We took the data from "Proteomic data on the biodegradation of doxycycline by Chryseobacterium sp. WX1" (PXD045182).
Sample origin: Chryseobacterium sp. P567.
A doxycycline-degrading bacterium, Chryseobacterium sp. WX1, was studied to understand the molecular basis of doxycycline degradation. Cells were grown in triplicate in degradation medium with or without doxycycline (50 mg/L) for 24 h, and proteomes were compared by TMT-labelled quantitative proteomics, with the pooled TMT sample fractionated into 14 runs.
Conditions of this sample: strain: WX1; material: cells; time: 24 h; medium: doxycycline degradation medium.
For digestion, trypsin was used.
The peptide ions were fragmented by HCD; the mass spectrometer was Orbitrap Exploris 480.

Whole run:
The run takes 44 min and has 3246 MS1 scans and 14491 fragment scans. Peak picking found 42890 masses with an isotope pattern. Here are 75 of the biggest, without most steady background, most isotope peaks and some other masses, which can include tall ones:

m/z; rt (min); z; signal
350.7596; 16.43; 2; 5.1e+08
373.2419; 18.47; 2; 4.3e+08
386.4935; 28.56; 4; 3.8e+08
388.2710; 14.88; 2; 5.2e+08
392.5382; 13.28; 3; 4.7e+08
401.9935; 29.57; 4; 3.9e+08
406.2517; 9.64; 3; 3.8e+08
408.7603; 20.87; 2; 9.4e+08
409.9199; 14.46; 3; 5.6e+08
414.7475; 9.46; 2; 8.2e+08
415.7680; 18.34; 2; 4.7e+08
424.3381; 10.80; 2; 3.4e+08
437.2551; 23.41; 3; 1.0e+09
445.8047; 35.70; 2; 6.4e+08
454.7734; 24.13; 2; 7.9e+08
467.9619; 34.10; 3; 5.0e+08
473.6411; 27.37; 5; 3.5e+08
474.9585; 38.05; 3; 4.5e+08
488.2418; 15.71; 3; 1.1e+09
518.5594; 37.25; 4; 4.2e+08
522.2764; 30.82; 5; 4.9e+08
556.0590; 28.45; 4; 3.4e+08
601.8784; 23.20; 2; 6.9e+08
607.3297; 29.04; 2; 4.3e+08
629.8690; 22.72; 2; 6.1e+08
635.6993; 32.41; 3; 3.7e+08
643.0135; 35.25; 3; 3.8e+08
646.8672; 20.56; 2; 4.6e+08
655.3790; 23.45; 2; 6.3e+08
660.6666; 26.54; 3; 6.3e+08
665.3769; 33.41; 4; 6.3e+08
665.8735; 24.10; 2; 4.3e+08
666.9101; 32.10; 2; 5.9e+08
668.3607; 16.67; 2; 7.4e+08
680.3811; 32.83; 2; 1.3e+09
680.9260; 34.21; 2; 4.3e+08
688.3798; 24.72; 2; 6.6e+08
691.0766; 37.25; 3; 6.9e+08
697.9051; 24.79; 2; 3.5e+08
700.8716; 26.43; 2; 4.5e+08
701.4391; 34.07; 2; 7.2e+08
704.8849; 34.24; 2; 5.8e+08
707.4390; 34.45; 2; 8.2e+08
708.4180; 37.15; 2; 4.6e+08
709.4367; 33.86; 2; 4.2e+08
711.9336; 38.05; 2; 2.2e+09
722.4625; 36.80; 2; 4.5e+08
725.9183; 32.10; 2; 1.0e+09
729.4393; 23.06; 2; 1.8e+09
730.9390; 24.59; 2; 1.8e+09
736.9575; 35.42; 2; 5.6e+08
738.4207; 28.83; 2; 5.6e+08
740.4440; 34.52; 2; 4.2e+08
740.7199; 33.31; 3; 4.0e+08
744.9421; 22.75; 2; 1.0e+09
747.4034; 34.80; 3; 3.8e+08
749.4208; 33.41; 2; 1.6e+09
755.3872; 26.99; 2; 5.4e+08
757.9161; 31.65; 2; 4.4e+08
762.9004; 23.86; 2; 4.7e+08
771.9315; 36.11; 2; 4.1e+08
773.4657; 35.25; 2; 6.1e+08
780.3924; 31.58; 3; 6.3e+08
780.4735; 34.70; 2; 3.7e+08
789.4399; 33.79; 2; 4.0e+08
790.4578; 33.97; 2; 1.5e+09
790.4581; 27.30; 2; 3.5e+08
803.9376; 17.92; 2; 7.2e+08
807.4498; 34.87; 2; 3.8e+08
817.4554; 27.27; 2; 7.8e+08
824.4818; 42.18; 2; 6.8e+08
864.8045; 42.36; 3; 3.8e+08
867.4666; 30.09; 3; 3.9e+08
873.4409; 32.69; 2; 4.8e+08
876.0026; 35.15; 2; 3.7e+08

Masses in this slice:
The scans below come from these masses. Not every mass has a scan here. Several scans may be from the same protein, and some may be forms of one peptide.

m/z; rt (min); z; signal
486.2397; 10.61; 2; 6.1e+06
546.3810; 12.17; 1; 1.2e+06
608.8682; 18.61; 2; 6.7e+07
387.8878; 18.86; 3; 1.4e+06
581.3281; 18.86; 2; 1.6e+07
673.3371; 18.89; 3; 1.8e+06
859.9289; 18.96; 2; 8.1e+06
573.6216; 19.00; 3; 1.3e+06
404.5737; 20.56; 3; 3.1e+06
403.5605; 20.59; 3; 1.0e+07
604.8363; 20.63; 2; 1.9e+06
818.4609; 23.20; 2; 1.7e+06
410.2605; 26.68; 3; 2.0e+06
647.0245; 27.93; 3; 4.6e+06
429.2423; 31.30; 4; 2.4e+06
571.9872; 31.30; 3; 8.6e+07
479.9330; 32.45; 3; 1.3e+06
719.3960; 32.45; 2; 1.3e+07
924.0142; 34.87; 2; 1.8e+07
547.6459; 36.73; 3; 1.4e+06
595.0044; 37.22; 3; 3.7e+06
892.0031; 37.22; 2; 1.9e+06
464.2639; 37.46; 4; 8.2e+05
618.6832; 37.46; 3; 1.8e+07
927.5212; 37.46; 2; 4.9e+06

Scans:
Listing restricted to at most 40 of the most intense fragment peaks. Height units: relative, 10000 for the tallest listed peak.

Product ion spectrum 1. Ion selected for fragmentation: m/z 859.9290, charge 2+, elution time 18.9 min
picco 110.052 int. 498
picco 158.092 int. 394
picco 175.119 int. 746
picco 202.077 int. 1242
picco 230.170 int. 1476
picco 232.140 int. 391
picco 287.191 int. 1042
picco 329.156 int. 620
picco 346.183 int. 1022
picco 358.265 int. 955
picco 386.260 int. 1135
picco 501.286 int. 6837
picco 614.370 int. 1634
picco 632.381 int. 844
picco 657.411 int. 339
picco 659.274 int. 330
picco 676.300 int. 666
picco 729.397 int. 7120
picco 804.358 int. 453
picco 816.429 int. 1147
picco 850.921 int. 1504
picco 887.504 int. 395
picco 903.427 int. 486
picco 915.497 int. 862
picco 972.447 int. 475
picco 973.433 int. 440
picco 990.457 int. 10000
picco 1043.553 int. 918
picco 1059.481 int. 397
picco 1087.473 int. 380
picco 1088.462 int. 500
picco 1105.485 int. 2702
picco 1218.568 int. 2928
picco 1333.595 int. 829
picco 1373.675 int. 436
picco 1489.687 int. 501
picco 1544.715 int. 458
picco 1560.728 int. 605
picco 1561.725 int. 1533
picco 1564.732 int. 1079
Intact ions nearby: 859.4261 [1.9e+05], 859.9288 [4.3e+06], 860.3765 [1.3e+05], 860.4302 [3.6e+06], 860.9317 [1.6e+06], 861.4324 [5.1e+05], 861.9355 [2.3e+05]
Matches:
#1 [+229.1629]-GVDIN[+0.9840]SVQGSGENGR | confident
Source protein: Dihydrolipoamide acetyltransferase component of pyruvate dehydrogenase complex (EU348_21620, A0A411DTF4, Chryseobacterium indologenes)
Ion assignments: y1-NH3 (158.09); y1 (175.12); whole tag (230.17); y2 (232.14); b1 (287.19); y3-NH3 (329.16); y3 (346.18); a2 (358.27); b2 (386.26); b3 (501.29); b4 (614.37); y7-NH3 (659.27); y7 (676.30); b5 (729.40); y8 (804.36); b6 (816.43); p-H2O²⁺ (850.92); a7 (887.50); y9 (903.43); b7 (915.50); y10-H2O (972.45); y10-NH3 (973.43); y10 (990.46); b8 (1043.55); y11-H2O (1087.47); y11-NH3 (1088.46); y11 (1105.49); y12 (1218.57); y13 (1333.60); b12 (1373.68)

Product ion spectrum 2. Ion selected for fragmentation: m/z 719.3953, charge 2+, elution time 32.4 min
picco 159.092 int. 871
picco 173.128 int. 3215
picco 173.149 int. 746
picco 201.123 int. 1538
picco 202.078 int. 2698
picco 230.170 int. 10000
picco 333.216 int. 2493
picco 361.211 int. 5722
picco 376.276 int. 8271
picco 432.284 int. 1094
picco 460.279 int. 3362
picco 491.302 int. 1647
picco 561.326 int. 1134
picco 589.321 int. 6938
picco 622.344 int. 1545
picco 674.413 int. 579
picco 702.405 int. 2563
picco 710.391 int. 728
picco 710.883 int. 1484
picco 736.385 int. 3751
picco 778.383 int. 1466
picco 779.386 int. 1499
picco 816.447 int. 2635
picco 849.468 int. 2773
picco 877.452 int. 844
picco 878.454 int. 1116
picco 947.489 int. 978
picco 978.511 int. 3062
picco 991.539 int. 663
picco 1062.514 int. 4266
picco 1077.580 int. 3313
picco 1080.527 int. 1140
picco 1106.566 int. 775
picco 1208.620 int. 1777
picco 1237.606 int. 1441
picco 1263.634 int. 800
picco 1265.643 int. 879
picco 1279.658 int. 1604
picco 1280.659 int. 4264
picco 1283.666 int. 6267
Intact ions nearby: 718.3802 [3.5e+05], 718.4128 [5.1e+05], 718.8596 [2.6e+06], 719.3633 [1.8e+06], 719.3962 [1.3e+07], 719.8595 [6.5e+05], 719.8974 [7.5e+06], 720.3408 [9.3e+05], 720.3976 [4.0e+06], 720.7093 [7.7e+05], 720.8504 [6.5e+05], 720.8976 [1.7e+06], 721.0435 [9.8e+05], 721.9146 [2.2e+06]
Matches:
#1 [+229.1629]-MVEINMDK[+229.1629] | confident
Source protein: Dihydrolipoamide acetyltransferase component of pyruvate dehydrogenase complex (EU348_21620, A0A411DTF4, Chryseobacterium indologenes)
Ion assignments: whole tag (230.17); a1 (333.22); b1 (361.21); y1 (376.28); a2 (432.28); b2 (460.28); y2 (491.30); a3 (561.33); b3 (589.32); y3 (622.34); a4 (674.41); b4 (702.41); p-H2O²⁺ (710.39); p-NH3²⁺ (710.88); y4 (736.39); b5 (816.45); y5 (849.47); b6 (947.49); y6 (978.51); b7 (1062.51); y7 (1077.58)

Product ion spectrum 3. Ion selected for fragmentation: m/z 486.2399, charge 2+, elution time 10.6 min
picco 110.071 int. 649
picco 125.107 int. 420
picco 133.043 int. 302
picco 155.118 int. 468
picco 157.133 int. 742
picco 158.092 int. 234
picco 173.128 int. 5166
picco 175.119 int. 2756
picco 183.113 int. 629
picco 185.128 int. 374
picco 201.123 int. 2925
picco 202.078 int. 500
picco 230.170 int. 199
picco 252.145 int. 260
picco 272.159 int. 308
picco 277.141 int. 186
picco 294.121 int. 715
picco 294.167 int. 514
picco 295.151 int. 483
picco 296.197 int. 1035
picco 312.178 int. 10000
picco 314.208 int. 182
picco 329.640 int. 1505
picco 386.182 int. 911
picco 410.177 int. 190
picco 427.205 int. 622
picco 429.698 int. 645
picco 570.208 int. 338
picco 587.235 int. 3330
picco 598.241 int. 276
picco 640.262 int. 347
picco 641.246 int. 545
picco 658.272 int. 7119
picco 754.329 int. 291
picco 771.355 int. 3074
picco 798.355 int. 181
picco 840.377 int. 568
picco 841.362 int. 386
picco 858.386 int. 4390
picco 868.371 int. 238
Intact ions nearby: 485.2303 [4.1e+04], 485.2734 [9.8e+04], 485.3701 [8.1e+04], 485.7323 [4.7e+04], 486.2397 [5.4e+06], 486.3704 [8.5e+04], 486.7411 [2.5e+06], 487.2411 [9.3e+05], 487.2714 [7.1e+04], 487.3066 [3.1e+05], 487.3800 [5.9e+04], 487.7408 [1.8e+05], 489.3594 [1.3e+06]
Matches:
#1 LSLAC[+57.0215]DHR | confident
Source protein: Dihydrolipoamide acetyltransferase component of pyruvate dehydrogenase complex (EU348_21620, A0A411DTF4, Chryseobacterium indologenes)
Ion assignments: Imm-H (110.07); Imm-C(cam) (133.04); int(LA-CO) (157.13); y1-NH3 (158.09); a2 (173.13); y1 (175.12); b2-H2O (183.11); int(LA) (185.13); b2 (201.12); int(SLA) (272.16); y4²⁺ (294.12); y2-H2O (294.17); y2-NH3 (295.15); b3-H2O (296.20); y2 (312.18); b3 (314.21); y5²⁺ (329.64); y6²⁺ (386.18); y3-NH3 (410.18); y3 (427.21); y7²⁺ (429.70); y4-NH3 (570.21); y4 (587.24); y5-H2O (640.26); y5-NH3 (641.25); y5 (658.27); y6-NH3 (754.33); y6 (771.36); y7-H2O (840.38); y7-NH3 (841.36); y7 (858.39)

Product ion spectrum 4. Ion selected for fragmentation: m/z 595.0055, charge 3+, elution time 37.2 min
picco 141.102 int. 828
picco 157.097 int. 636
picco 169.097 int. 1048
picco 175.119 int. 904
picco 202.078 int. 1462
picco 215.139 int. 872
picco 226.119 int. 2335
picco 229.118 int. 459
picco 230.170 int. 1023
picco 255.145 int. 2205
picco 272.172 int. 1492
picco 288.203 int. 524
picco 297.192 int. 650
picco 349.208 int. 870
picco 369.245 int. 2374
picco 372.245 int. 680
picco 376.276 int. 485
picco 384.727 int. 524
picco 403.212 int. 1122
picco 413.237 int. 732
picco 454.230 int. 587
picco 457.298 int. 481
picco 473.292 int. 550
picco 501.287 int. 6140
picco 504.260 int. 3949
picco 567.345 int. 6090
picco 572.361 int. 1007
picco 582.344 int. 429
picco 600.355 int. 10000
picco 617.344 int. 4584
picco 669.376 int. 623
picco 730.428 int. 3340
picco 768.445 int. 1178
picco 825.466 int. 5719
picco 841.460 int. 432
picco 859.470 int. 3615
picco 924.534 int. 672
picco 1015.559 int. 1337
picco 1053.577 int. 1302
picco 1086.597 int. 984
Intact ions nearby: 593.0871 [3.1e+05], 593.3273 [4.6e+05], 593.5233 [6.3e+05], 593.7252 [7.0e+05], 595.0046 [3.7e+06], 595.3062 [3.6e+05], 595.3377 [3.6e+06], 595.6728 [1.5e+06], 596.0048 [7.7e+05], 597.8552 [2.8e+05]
Matches:
#1 [+229.1629]-AAEVPAGVEIITMPR | confident
Source protein: Dihydrolipoamide acetyltransferase component of pyruvate dehydrogenase complex (EU348_21620, A0A411DTF4, Chryseobacterium indologenes)
Ion assignments: int(PA-CO) (141.10); int(GV) (157.10); int(PA) (169.10); y1 (175.12); int(IT) (215.14); int(PAG) (226.12); int(EV) (229.12); whole tag (230.17); y2-NH3 (255.15); y2 (272.17); b2 (372.25); y3 (403.21); int(PAGVE) (454.23); a3 (473.29); b3 (501.29); y4 (504.26); a4 (572.36); b4-H2O (582.34); b4 (600.36); y5 (617.34); y6 (730.43); b6 (768.45); b7 (825.47); y7-H2O (841.46); y7 (859.47); b8 (924.53); y9 (1015.56); b9 (1053.58); y10 (1086.60)

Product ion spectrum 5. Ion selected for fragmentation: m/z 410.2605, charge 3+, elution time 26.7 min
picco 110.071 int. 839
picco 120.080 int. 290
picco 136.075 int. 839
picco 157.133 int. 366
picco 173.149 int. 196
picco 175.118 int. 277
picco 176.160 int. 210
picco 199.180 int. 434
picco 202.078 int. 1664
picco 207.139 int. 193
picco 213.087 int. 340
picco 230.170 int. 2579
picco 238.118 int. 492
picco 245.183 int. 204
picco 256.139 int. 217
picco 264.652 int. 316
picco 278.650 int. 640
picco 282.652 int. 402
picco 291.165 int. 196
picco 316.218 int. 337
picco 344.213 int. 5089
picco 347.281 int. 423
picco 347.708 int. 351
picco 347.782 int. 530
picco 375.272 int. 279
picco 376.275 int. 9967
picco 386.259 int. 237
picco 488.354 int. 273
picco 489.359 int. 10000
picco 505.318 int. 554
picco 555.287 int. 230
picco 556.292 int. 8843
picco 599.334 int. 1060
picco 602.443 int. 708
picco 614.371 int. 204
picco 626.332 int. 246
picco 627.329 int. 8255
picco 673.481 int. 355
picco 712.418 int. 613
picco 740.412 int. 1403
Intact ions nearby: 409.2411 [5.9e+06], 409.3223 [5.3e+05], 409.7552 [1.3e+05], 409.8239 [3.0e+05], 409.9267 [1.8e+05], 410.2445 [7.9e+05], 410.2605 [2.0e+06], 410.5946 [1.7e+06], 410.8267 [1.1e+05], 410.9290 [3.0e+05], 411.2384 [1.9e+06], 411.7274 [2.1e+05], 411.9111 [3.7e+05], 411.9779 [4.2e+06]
Matches:
#1 [+229.1629]-NDPAILK[+229.1629] | likely
Source protein: Uncharacterized protein (QX233_12395, A0AAJ1R4E7, Chryseobacterium gambrini), if the peptide is right
Ion assignments: int(DP) (213.09); whole tag (230.17); y2²⁺ (245.18); a1 (316.22); b1 (344.21); y1 (376.28); y2 (489.36); b3 (556.29); a4 (599.33); y3 (602.44); b4 (627.33); y4 (673.48); a5 (712.42); b5 (740.41)

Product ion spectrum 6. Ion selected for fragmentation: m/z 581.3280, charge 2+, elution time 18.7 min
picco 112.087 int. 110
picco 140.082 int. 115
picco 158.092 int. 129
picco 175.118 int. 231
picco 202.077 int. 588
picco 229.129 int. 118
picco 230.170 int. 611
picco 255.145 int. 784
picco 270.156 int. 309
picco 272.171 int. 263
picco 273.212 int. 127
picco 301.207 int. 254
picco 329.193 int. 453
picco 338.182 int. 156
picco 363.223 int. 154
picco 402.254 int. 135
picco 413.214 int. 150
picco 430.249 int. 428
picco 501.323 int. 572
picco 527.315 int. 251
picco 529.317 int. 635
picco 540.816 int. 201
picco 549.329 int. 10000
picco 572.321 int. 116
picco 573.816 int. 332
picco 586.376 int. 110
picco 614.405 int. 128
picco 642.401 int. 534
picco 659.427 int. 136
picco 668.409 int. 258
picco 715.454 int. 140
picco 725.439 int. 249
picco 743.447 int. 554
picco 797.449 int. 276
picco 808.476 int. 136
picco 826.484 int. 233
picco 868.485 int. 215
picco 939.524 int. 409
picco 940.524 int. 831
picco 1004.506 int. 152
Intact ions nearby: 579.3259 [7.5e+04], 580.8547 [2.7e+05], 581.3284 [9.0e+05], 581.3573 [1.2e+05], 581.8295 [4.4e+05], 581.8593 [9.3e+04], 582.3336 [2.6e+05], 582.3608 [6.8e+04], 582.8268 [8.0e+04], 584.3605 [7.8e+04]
Matches:
#1 [+229.1629]-AEVITM[+15.9949]PR | confident
Source protein: Dihydrolipoamide acetyltransferase component of pyruvate dehydrogenase complex (EU348_21620, A0A411DTF4, Chryseobacterium indologenes)
Ion assignments: Imm-R-NH3 (112.09); y1-NH3 (158.09); y1 (175.12); whole tag (230.17); y2-NH3 (255.15); y2 (272.17); a1 (273.21); b1 (301.21); a2 (402.25); b2 (430.25); a3 (501.32); b3 (529.32); p-CH4SO²⁺ (549.33); p-H2O²⁺ (572.32); a4 (614.41); b4 (642.40); y6-CH4SO (668.41); a5 (715.45); b5-H2O (725.44); b5 (743.45); y7-CH4SO (797.45); b6-CH4SO (826.48)

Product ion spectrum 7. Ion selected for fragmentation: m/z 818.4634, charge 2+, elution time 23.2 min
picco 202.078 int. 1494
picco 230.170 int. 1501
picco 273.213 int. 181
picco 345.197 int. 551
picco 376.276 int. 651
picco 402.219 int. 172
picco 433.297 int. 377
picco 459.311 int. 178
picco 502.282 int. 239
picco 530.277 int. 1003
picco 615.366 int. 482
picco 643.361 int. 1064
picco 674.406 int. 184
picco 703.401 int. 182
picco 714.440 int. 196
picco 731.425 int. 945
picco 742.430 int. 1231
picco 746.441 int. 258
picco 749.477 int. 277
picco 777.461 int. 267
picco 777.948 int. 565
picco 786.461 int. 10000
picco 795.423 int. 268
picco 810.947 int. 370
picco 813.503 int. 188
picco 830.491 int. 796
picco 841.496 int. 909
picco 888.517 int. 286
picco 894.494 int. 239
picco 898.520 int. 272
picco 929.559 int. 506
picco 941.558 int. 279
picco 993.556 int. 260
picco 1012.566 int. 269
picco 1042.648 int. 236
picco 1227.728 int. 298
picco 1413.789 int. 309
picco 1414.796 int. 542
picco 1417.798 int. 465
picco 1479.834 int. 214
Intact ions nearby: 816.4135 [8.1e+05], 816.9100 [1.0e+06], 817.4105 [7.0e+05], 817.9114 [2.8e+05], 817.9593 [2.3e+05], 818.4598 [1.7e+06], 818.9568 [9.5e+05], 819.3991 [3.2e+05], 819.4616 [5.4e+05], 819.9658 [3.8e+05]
Matches:
#1 [+229.1629]-DGQIVVGNTM[+15.9949]K[+229.1629] | confident
Source protein: Dihydrolipoamide acetyltransferase component of pyruvate dehydrogenase complex (EU348_21620, A0A411DTF4, Chryseobacterium indologenes)
Ion assignments: whole tag (230.17); b1 (345.20); y1 (376.28); b2 (402.22); y2-CH4SO (459.31); a3 (502.28); b3 (530.28); a4 (615.37); b4 (643.36); y4-CH4SO (674.41); a5 (714.44); y5-CH4SO (731.43); b5 (742.43); p-CH4SO²⁺ (786.46); y5 (795.42); a6 (813.50); y6-CH4SO (830.49); b6 (841.50); y6 (894.49); b7 (898.52); y7-CH4SO (929.56); y7 (993.56); b8 (1012.57); y8-CH4SO (1042.65); y10-CH4SO (1227.73)

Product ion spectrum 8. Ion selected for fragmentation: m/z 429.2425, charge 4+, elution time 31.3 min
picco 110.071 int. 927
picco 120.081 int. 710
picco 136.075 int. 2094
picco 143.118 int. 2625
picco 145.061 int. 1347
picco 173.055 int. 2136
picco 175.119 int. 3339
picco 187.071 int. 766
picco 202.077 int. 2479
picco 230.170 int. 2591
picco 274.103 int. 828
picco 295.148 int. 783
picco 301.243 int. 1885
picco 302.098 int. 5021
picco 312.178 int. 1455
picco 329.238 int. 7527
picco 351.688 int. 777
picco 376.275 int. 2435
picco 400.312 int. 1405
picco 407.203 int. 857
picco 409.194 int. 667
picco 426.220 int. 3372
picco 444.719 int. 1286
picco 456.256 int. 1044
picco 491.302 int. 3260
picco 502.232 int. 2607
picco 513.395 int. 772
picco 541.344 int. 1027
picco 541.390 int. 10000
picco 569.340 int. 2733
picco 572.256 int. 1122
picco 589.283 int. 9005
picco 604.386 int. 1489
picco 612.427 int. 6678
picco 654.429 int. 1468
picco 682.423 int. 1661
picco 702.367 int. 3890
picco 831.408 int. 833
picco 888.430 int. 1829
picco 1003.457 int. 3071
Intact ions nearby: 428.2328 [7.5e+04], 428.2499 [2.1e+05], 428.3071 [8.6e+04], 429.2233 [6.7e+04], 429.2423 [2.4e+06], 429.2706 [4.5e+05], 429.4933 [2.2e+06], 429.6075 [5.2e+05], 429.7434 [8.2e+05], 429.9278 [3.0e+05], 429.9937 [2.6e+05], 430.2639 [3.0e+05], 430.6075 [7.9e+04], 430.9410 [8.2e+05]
Matches:
#1 [+229.1629]-VVLAVN[+0.9840]GEIYNHR | probable
Source protein: asparagine synthase (glutamine-hydrolyzing) (EG352_20065, A0AAD0YZP2, Chryseobacterium indologenes)
Ion assignments: Imm-H (110.07); Imm-Y (136.08); int(N[+0.9840]G-CO) (145.06); int(N[+0.9840]G) (173.06); y1 (175.12); int(GE) (187.07); whole tag (230.17); y4²⁺ (295.15); a1 (301.24); int(N[+0.9840]GE) (302.10); y2 (312.18); b1 (329.24); y5²⁺ (351.69); a2 (400.31); y6-H2O²⁺ (407.20); y3-NH3 (409.19); y3 (426.22); y7²⁺ (444.72); y8²⁺ (502.23); a3 (513.40); b3 (541.39); y4-NH3 (572.26); y4 (589.28); b4 (612.43); y5 (702.37); y6 (831.41); y7 (888.43); y8 (1003.46)

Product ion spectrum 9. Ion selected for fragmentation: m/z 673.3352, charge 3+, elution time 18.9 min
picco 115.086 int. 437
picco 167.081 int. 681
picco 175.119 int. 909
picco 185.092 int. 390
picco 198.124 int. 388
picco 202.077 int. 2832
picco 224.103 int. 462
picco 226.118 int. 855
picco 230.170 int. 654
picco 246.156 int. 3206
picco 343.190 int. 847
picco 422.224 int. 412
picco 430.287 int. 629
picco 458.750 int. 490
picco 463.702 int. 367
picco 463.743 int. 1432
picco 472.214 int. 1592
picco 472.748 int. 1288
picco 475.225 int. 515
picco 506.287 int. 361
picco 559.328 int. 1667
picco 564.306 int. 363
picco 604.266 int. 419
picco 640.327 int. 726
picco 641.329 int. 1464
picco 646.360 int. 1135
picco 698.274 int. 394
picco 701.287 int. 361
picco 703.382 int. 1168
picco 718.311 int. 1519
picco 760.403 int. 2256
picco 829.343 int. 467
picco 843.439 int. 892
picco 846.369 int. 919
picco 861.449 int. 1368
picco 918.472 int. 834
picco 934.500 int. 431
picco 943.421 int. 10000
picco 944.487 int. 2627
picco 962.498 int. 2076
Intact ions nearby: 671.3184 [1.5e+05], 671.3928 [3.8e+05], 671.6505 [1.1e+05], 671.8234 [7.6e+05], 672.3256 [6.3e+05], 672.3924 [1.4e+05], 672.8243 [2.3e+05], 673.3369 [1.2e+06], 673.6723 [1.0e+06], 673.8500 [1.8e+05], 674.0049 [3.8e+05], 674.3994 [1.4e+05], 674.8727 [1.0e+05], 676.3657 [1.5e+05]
Matches:
#1 [+229.1629]-SIESGGTTIPQNENDAR | confident
Source protein: Uncharacterized protein (EU348_10445, A0A411DMI5, Chryseobacterium indologenes)
Ion assignments: y1 (175.12); int(PQ-CO) (198.12); int(PQ) (226.12); whole tag (230.17); y2 (246.16); b2 (430.29); y8-NH3²⁺ (463.70); y8²⁺ (472.21); y4 (475.23); b3 (559.33); y5 (604.27); b4 (646.36); int(PQNEND) (698.27); y6-NH3 (701.29); b5 (703.38); y6 (718.31); b6 (760.40); y7-NH3 (829.34); b7-H2O (843.44); y7 (846.37); b7 (861.45); a8 (934.50); y8 (943.42); b8-H2O (944.49); b8 (962.50)

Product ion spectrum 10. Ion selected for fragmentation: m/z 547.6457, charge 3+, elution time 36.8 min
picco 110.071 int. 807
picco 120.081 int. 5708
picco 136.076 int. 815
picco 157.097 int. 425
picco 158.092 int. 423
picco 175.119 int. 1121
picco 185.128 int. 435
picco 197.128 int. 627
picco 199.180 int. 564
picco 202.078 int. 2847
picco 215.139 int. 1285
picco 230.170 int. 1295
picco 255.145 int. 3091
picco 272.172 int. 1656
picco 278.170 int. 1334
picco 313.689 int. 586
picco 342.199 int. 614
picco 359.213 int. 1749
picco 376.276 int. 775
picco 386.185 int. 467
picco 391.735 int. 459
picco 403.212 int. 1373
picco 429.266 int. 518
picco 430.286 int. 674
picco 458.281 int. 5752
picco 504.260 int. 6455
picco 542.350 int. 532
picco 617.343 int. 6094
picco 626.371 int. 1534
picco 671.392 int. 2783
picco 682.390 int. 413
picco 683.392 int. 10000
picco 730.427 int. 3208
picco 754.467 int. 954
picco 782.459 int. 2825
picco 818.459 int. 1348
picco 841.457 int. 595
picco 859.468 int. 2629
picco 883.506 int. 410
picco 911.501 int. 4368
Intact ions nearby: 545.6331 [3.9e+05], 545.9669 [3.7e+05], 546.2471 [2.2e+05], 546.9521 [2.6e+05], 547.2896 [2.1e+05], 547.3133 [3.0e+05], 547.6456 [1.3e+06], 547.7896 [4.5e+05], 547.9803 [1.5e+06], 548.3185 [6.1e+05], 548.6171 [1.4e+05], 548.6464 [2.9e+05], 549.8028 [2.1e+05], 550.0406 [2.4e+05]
Compared with scan 4, the neutral mass is about 142.08 Da lighter. Shared peaks include that scan's y1, y2, y3, y4, y5, y6 and y7. Moved by the same mass: that scan's b3 to 359.21 (b1 here), b4 to 458.28 (b2 here), b6 to 626.37 (b4 here), b7 to 683.39 (b5 here), b8 to 782.46 (b6 here).
Matches:
#1 [+229.1629]-EVPAGVEIITMPR | confident
Source protein: Dihydrolipoamide acetyltransferase component of pyruvate dehydrogenase complex (EU348_21620, A0A411DTF4, Chryseobacterium indologenes)
Ion assignments: int(GV) (157.10); y1-NH3 (158.09); y1 (175.12); int(VP) (197.13); int(IT) (215.14); whole tag (230.17); y2-NH3 (255.15); y2 (272.17); int(VEI) (342.20); b1 (359.21); y3-NH3 (386.19); y3 (403.21); a2 (430.29); b2 (458.28); y4 (504.26); y5 (617.34); b4 (626.37); b5 (683.39); y6 (730.43); a6 (754.47); b6 (782.46); y7-H2O (841.46); y7 (859.47); a7 (883.51); b7 (911.50)

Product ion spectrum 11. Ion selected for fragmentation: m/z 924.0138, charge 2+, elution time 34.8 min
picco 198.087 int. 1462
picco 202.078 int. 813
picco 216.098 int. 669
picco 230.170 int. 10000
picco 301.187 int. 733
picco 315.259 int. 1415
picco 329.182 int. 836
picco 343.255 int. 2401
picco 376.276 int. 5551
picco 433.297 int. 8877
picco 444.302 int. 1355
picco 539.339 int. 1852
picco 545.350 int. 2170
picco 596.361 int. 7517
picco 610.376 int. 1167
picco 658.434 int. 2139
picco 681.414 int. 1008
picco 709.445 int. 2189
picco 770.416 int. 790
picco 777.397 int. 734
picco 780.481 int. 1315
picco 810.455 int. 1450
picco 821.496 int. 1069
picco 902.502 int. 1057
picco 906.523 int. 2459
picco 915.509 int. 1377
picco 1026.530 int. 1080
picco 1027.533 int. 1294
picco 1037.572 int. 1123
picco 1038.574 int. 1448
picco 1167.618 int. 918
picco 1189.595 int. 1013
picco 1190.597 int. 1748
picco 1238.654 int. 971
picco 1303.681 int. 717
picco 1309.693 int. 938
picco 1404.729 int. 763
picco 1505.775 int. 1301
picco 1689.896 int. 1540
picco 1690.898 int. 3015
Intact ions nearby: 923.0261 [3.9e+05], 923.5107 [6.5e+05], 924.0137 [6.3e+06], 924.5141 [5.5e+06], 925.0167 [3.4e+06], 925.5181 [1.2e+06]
Matches:
#1 [+229.1629]-LTTLYTDEAAYK[+229.1629] | confident
Source protein: histidine kinase (EU348_17770, A0A411DRG4, Chryseobacterium indologenes)
Ion assignments: whole tag (230.17); a1 (315.26); b1 (343.26); y1 (376.28); b2 (444.30); y2 (539.34); b3 (545.35); y3 (610.38); b4 (658.43); y4 (681.41); y5 (810.46); b5 (821.50); p-NH3²⁺ (915.51); y7 (1026.53); y7 13C (1027.53); b7 (1037.57); b7 13C (1038.57); y8 (1189.60)

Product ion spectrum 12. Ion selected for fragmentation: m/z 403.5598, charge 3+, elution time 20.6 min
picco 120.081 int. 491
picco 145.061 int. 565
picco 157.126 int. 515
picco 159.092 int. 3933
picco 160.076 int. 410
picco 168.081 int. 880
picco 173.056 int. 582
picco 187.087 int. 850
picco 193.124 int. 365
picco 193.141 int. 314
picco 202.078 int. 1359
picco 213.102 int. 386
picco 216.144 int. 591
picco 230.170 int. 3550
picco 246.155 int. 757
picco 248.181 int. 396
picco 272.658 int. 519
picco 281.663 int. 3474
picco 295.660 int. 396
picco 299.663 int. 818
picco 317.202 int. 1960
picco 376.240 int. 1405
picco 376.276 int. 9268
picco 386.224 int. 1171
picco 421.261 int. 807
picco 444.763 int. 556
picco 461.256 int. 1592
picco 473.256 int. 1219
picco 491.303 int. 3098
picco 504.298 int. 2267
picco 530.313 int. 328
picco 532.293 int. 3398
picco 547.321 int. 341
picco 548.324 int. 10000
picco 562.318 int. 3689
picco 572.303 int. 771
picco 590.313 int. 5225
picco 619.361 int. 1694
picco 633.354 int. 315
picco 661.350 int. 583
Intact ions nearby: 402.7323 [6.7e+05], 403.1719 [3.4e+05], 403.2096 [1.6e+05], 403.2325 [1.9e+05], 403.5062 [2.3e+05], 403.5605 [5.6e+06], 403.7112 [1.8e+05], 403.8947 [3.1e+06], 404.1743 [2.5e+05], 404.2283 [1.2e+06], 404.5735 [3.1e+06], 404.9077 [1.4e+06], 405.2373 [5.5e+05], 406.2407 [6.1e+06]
Matches:
#1 [+229.1629]-SSWAGDK[+229.1629] | confident
Source protein: Dihydrolipoamide acetyltransferase component of pyruvate dehydrogenase complex (EU348_21620, A0A411DTF4, Chryseobacterium indologenes)
Ion assignments: int(GD-CO) (145.06); Imm-W (159.09); int(GD) (173.06); whole tag (230.17); y2²⁺ (246.16); b1 (317.20); a2 (376.24); y1 (376.28); b2-H2O (386.22); y2 (491.30); y3-H2O (530.31); y3 (548.32); a3 (562.32); b3-H2O (572.30); b3 (590.31); y4 (619.36); a4 (633.35); b4 (661.35)

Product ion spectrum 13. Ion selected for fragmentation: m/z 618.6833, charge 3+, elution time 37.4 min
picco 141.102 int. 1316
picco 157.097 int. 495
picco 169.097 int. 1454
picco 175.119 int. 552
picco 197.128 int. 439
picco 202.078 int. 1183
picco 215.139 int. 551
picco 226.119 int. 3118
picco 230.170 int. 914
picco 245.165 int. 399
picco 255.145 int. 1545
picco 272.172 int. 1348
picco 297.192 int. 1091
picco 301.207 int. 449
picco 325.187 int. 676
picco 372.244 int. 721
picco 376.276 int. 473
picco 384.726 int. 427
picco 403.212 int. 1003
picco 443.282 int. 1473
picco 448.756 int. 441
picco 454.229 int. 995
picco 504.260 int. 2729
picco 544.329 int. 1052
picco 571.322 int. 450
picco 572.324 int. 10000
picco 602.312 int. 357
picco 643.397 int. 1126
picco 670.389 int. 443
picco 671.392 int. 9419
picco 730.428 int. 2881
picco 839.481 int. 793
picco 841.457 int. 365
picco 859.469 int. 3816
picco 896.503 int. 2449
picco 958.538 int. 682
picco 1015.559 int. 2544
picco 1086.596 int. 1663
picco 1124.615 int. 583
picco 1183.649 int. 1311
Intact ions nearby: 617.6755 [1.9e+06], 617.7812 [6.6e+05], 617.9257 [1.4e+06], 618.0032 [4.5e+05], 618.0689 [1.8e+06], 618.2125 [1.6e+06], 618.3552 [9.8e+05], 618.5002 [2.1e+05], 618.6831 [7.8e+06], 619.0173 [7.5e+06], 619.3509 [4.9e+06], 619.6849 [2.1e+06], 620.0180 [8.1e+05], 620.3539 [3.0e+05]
Against scan 4, the neutral mass is about 71.03 Da heavier. Shared peaks include that scan's y1, y2, y3, y4, y6, y7, y9 and y10. Shifted by that mass: scan 4's b3 to 572.32 (b4 here), b4 to 671.39 (b5 here), b6 to 839.48 (b7 here), b7 to 896.50 (b8 here), b9 to 1124.62 (b10 here).
Matches:
#1 [+229.1629]-AAAEVPAGVEIITMPR | confident
Source protein: Dihydrolipoamide acetyltransferase component of pyruvate dehydrogenase complex (EU348_21620, A0A411DTF4, Chryseobacterium indologenes)
Ion assignments: int(PA-CO) (141.10); int(GV) (157.10); int(PA) (169.10); y1 (175.12); int(VP) (197.13); int(IT) (215.14); int(PAG) (226.12); whole tag (230.17); y2-NH3 (255.15); y2 (272.17); b1 (301.21); int(VPAG) (325.19); b2 (372.24); y3 (403.21); b3 (443.28); int(PAGVE) (454.23); y4 (504.26); a4 (544.33); b4 (572.32); a5 (643.40); b5 (671.39); y6 (730.43); b7 (839.48); y7-H2O (841.46); y7 (859.47); b8 (896.50); y8 (958.54); y9 (1015.56); y10 (1086.60); b10 (1124.62); y11 (1183.65)

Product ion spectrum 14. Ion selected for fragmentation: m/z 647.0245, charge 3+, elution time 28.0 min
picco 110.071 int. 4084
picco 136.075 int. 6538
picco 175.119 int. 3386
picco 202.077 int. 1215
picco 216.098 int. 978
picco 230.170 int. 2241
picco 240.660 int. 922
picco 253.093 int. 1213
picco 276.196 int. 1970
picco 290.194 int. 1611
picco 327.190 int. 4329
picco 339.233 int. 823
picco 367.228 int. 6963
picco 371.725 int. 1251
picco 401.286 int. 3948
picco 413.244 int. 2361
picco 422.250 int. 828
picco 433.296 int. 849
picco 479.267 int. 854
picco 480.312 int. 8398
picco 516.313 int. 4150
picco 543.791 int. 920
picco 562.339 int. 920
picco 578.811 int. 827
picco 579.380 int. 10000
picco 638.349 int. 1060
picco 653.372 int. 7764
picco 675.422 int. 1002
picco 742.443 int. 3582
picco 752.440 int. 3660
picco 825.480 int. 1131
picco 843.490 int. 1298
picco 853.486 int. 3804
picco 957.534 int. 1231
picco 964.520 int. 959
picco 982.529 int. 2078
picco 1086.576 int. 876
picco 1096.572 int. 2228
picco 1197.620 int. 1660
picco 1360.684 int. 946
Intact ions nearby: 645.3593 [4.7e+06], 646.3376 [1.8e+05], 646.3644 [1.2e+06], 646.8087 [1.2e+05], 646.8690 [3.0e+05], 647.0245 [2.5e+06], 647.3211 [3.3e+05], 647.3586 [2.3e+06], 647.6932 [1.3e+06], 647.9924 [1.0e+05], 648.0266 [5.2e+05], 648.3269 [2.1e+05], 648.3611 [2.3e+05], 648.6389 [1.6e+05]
Matches:
#1 [+229.1629]-HIVYTNETVHDILR | confident
Source protein: tRNA uridine 5-carboxymethylaminomethyl modification enzyme MnmG (mnmG, A0A411DS71, Chryseobacterium indologenes)
Ion assignments: Imm-H (110.07); Imm-Y (136.08); y1 (175.12); int(TN) (216.10); whole tag (230.17); b2²⁺ (240.66); int(HD) (253.09); b3²⁺ (290.19); y5²⁺ (327.19); a1 (339.23); b1 (367.23); b4²⁺ (371.73); y3 (401.29); b5-H2O²⁺ (413.24); b5²⁺ (422.25); b6²⁺ (479.27); b2 (480.31); y4 (516.31); b7²⁺ (543.79); b3 (579.38); y5 (653.37); b4 (742.44); y6 (752.44); b5-H2O (825.48); b5 (843.49); y7 (853.49); b6 (957.53); y8-H2O (964.52); y8 (982.53); b7 (1086.58); y9 (1096.57); y10 (1197.62); y11 (1360.68)

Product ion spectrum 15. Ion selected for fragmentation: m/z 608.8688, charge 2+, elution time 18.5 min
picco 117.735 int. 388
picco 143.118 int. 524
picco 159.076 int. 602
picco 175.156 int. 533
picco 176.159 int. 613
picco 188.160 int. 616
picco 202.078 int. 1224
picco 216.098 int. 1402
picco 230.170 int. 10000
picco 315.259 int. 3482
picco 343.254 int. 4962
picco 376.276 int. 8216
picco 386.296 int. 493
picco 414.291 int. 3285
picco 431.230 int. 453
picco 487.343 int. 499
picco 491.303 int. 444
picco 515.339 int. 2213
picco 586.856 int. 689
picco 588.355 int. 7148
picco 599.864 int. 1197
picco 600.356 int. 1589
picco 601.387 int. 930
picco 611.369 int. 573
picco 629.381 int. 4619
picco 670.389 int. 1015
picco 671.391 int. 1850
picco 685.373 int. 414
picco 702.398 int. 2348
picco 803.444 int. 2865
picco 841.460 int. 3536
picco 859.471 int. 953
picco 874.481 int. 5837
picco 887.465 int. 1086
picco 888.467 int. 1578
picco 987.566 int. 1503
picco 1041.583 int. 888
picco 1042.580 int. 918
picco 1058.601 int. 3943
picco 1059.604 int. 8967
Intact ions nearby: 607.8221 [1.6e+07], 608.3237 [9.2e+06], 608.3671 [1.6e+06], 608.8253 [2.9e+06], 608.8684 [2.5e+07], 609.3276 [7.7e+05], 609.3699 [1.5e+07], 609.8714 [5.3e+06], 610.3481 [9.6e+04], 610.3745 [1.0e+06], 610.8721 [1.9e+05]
Matches:
#1 [+229.1629]-IATNPDK[+229.1629] | confident
Source protein: histidine kinase (EU348_17770, A0A411DRG4, Chryseobacterium indologenes)
Ion assignments: int(TN) (216.10); whole tag (230.17); a1 (315.26); b1 (343.25); y1 (376.28); a2 (386.30); b2 (414.29); a3 (487.34); y2 (491.30); b3 (515.34); y3 (588.36); p-H2O²⁺ (599.86); p-NH3²⁺ (600.36); a4 (601.39); b4-H2O (611.37); b4 (629.38); y4-NH3 (685.37); y4 (702.40); y5 (803.44); b6 (841.46); y6 (874.48)

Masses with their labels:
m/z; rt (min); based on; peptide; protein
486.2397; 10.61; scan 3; LSLAC[+57.0215]DHR; Dihydrolipoamide acetyltransferase component of pyruvate dehydrogenase complex (A0A411DTF4)
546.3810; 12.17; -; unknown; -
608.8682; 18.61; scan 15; [+229.1629]-IATNPDK[+229.1629]; histidine kinase (A0A411DRG4)
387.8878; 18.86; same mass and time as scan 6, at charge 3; [+229.1629]-AEVITM[+15.9949]PR; Dihydrolipoamide acetyltransferase component of pyruvate dehydrogenase complex (A0A411DTF4)
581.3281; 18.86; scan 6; [+229.1629]-AEVITM[+15.9949]PR; Dihydrolipoamide acetyltransferase component of pyruvate dehydrogenase complex (A0A411DTF4)
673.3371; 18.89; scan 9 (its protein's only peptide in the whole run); [+229.1629]-SIESGGTTIPQNENDAR; Uncharacterized protein (A0A411DMI5) (rests on one peptide)
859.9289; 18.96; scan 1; [+229.1629]-GVDIN[+0.9840]SVQGSGENGR; Dihydrolipoamide acetyltransferase component of pyruvate dehydrogenase complex (A0A411DTF4)
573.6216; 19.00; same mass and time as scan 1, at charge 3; [+229.1629]-GVDIN[+0.9840]SVQGSGENGR; Dihydrolipoamide acetyltransferase component of pyruvate dehydrogenase complex (A0A411DTF4)
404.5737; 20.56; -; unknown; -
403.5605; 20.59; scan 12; [+229.1629]-SSWAGDK[+229.1629]; Dihydrolipoamide acetyltransferase component of pyruvate dehydrogenase complex (A0A411DTF4)
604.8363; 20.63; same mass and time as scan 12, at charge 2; [+229.1629]-SSWAGDK[+229.1629]; Dihydrolipoamide acetyltransferase component of pyruvate dehydrogenase complex (A0A411DTF4)
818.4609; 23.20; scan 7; [+229.1629]-DGQIVVGNTM[+15.9949]K[+229.1629]; Dihydrolipoamide acetyltransferase component of pyruvate dehydrogenase complex (A0A411DTF4)
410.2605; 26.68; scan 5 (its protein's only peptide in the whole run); [+229.1629]-NDPAILK[+229.1629] (uncertain); Uncharacterized protein (A0AAJ1R4E7), if the peptide is right (rests on one peptide)
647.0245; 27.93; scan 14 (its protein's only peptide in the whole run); [+229.1629]-HIVYTNETVHDILR; mnmG (rests on one peptide)
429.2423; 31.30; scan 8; [+229.1629]-VVLAVN[+0.9840]GEIYNHR; asparagine synthase (glutamine-hydrolyzing) (A0AAD0YZP2)
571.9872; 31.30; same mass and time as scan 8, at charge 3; [+229.1629]-VVLAVN[+0.9840]GEIYNHR; asparagine synthase (glutamine-hydrolyzing) (A0AAD0YZP2)
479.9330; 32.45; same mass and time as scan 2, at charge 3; [+229.1629]-MVEINMDK[+229.1629]; Dihydrolipoamide acetyltransferase component of pyruvate dehydrogenase complex (A0A411DTF4)
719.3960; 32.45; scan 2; [+229.1629]-MVEINMDK[+229.1629]; Dihydrolipoamide acetyltransferase component of pyruvate dehydrogenase complex (A0A411DTF4)
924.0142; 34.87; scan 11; [+229.1629]-LTTLYTDEAAYK[+229.1629]; histidine kinase (A0A411DRG4)
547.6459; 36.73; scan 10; [+229.1629]-EVPAGVEIITMPR; Dihydrolipoamide acetyltransferase component of pyruvate dehydrogenase complex (A0A411DTF4)
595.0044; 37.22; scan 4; [+229.1629]-AAEVPAGVEIITMPR; Dihydrolipoamide acetyltransferase component of pyruvate dehydrogenase complex (A0A411DTF4)
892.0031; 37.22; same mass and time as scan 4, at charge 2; [+229.1629]-AAEVPAGVEIITMPR; Dihydrolipoamide acetyltransferase component of pyruvate dehydrogenase complex (A0A411DTF4)
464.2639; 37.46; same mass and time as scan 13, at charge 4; [+229.1629]-AAAEVPAGVEIITMPR; Dihydrolipoamide acetyltransferase component of pyruvate dehydrogenase complex (A0A411DTF4)
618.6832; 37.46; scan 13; [+229.1629]-AAAEVPAGVEIITMPR; Dihydrolipoamide acetyltransferase component of pyruvate dehydrogenase complex (A0A411DTF4)
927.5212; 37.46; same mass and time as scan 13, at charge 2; [+229.1629]-AAAEVPAGVEIITMPR; Dihydrolipoamide acetyltransferase component of pyruvate dehydrogenase complex (A0A411DTF4)

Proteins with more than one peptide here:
- Scans 1, 2, 3, 4, 6, 7, 10, 12 and 13: 9 peptides of Dihydrolipoamide acetyltransferase component of pyruvate dehydrogenase complex (EU348_21620, A0A411DTF4, Chryseobacterium indologenes). These scans cover residues 2-9, 114-129, 258-272, 337-344, 382-388 and 487-505 of its 531 residues.
- Scans 11 and 15: 2 peptides of histidine kinase (EU348_17770, A0A411DRG4, Chryseobacterium indologenes). These scans cover residues 121-132 and 320-326 of its 514 residues.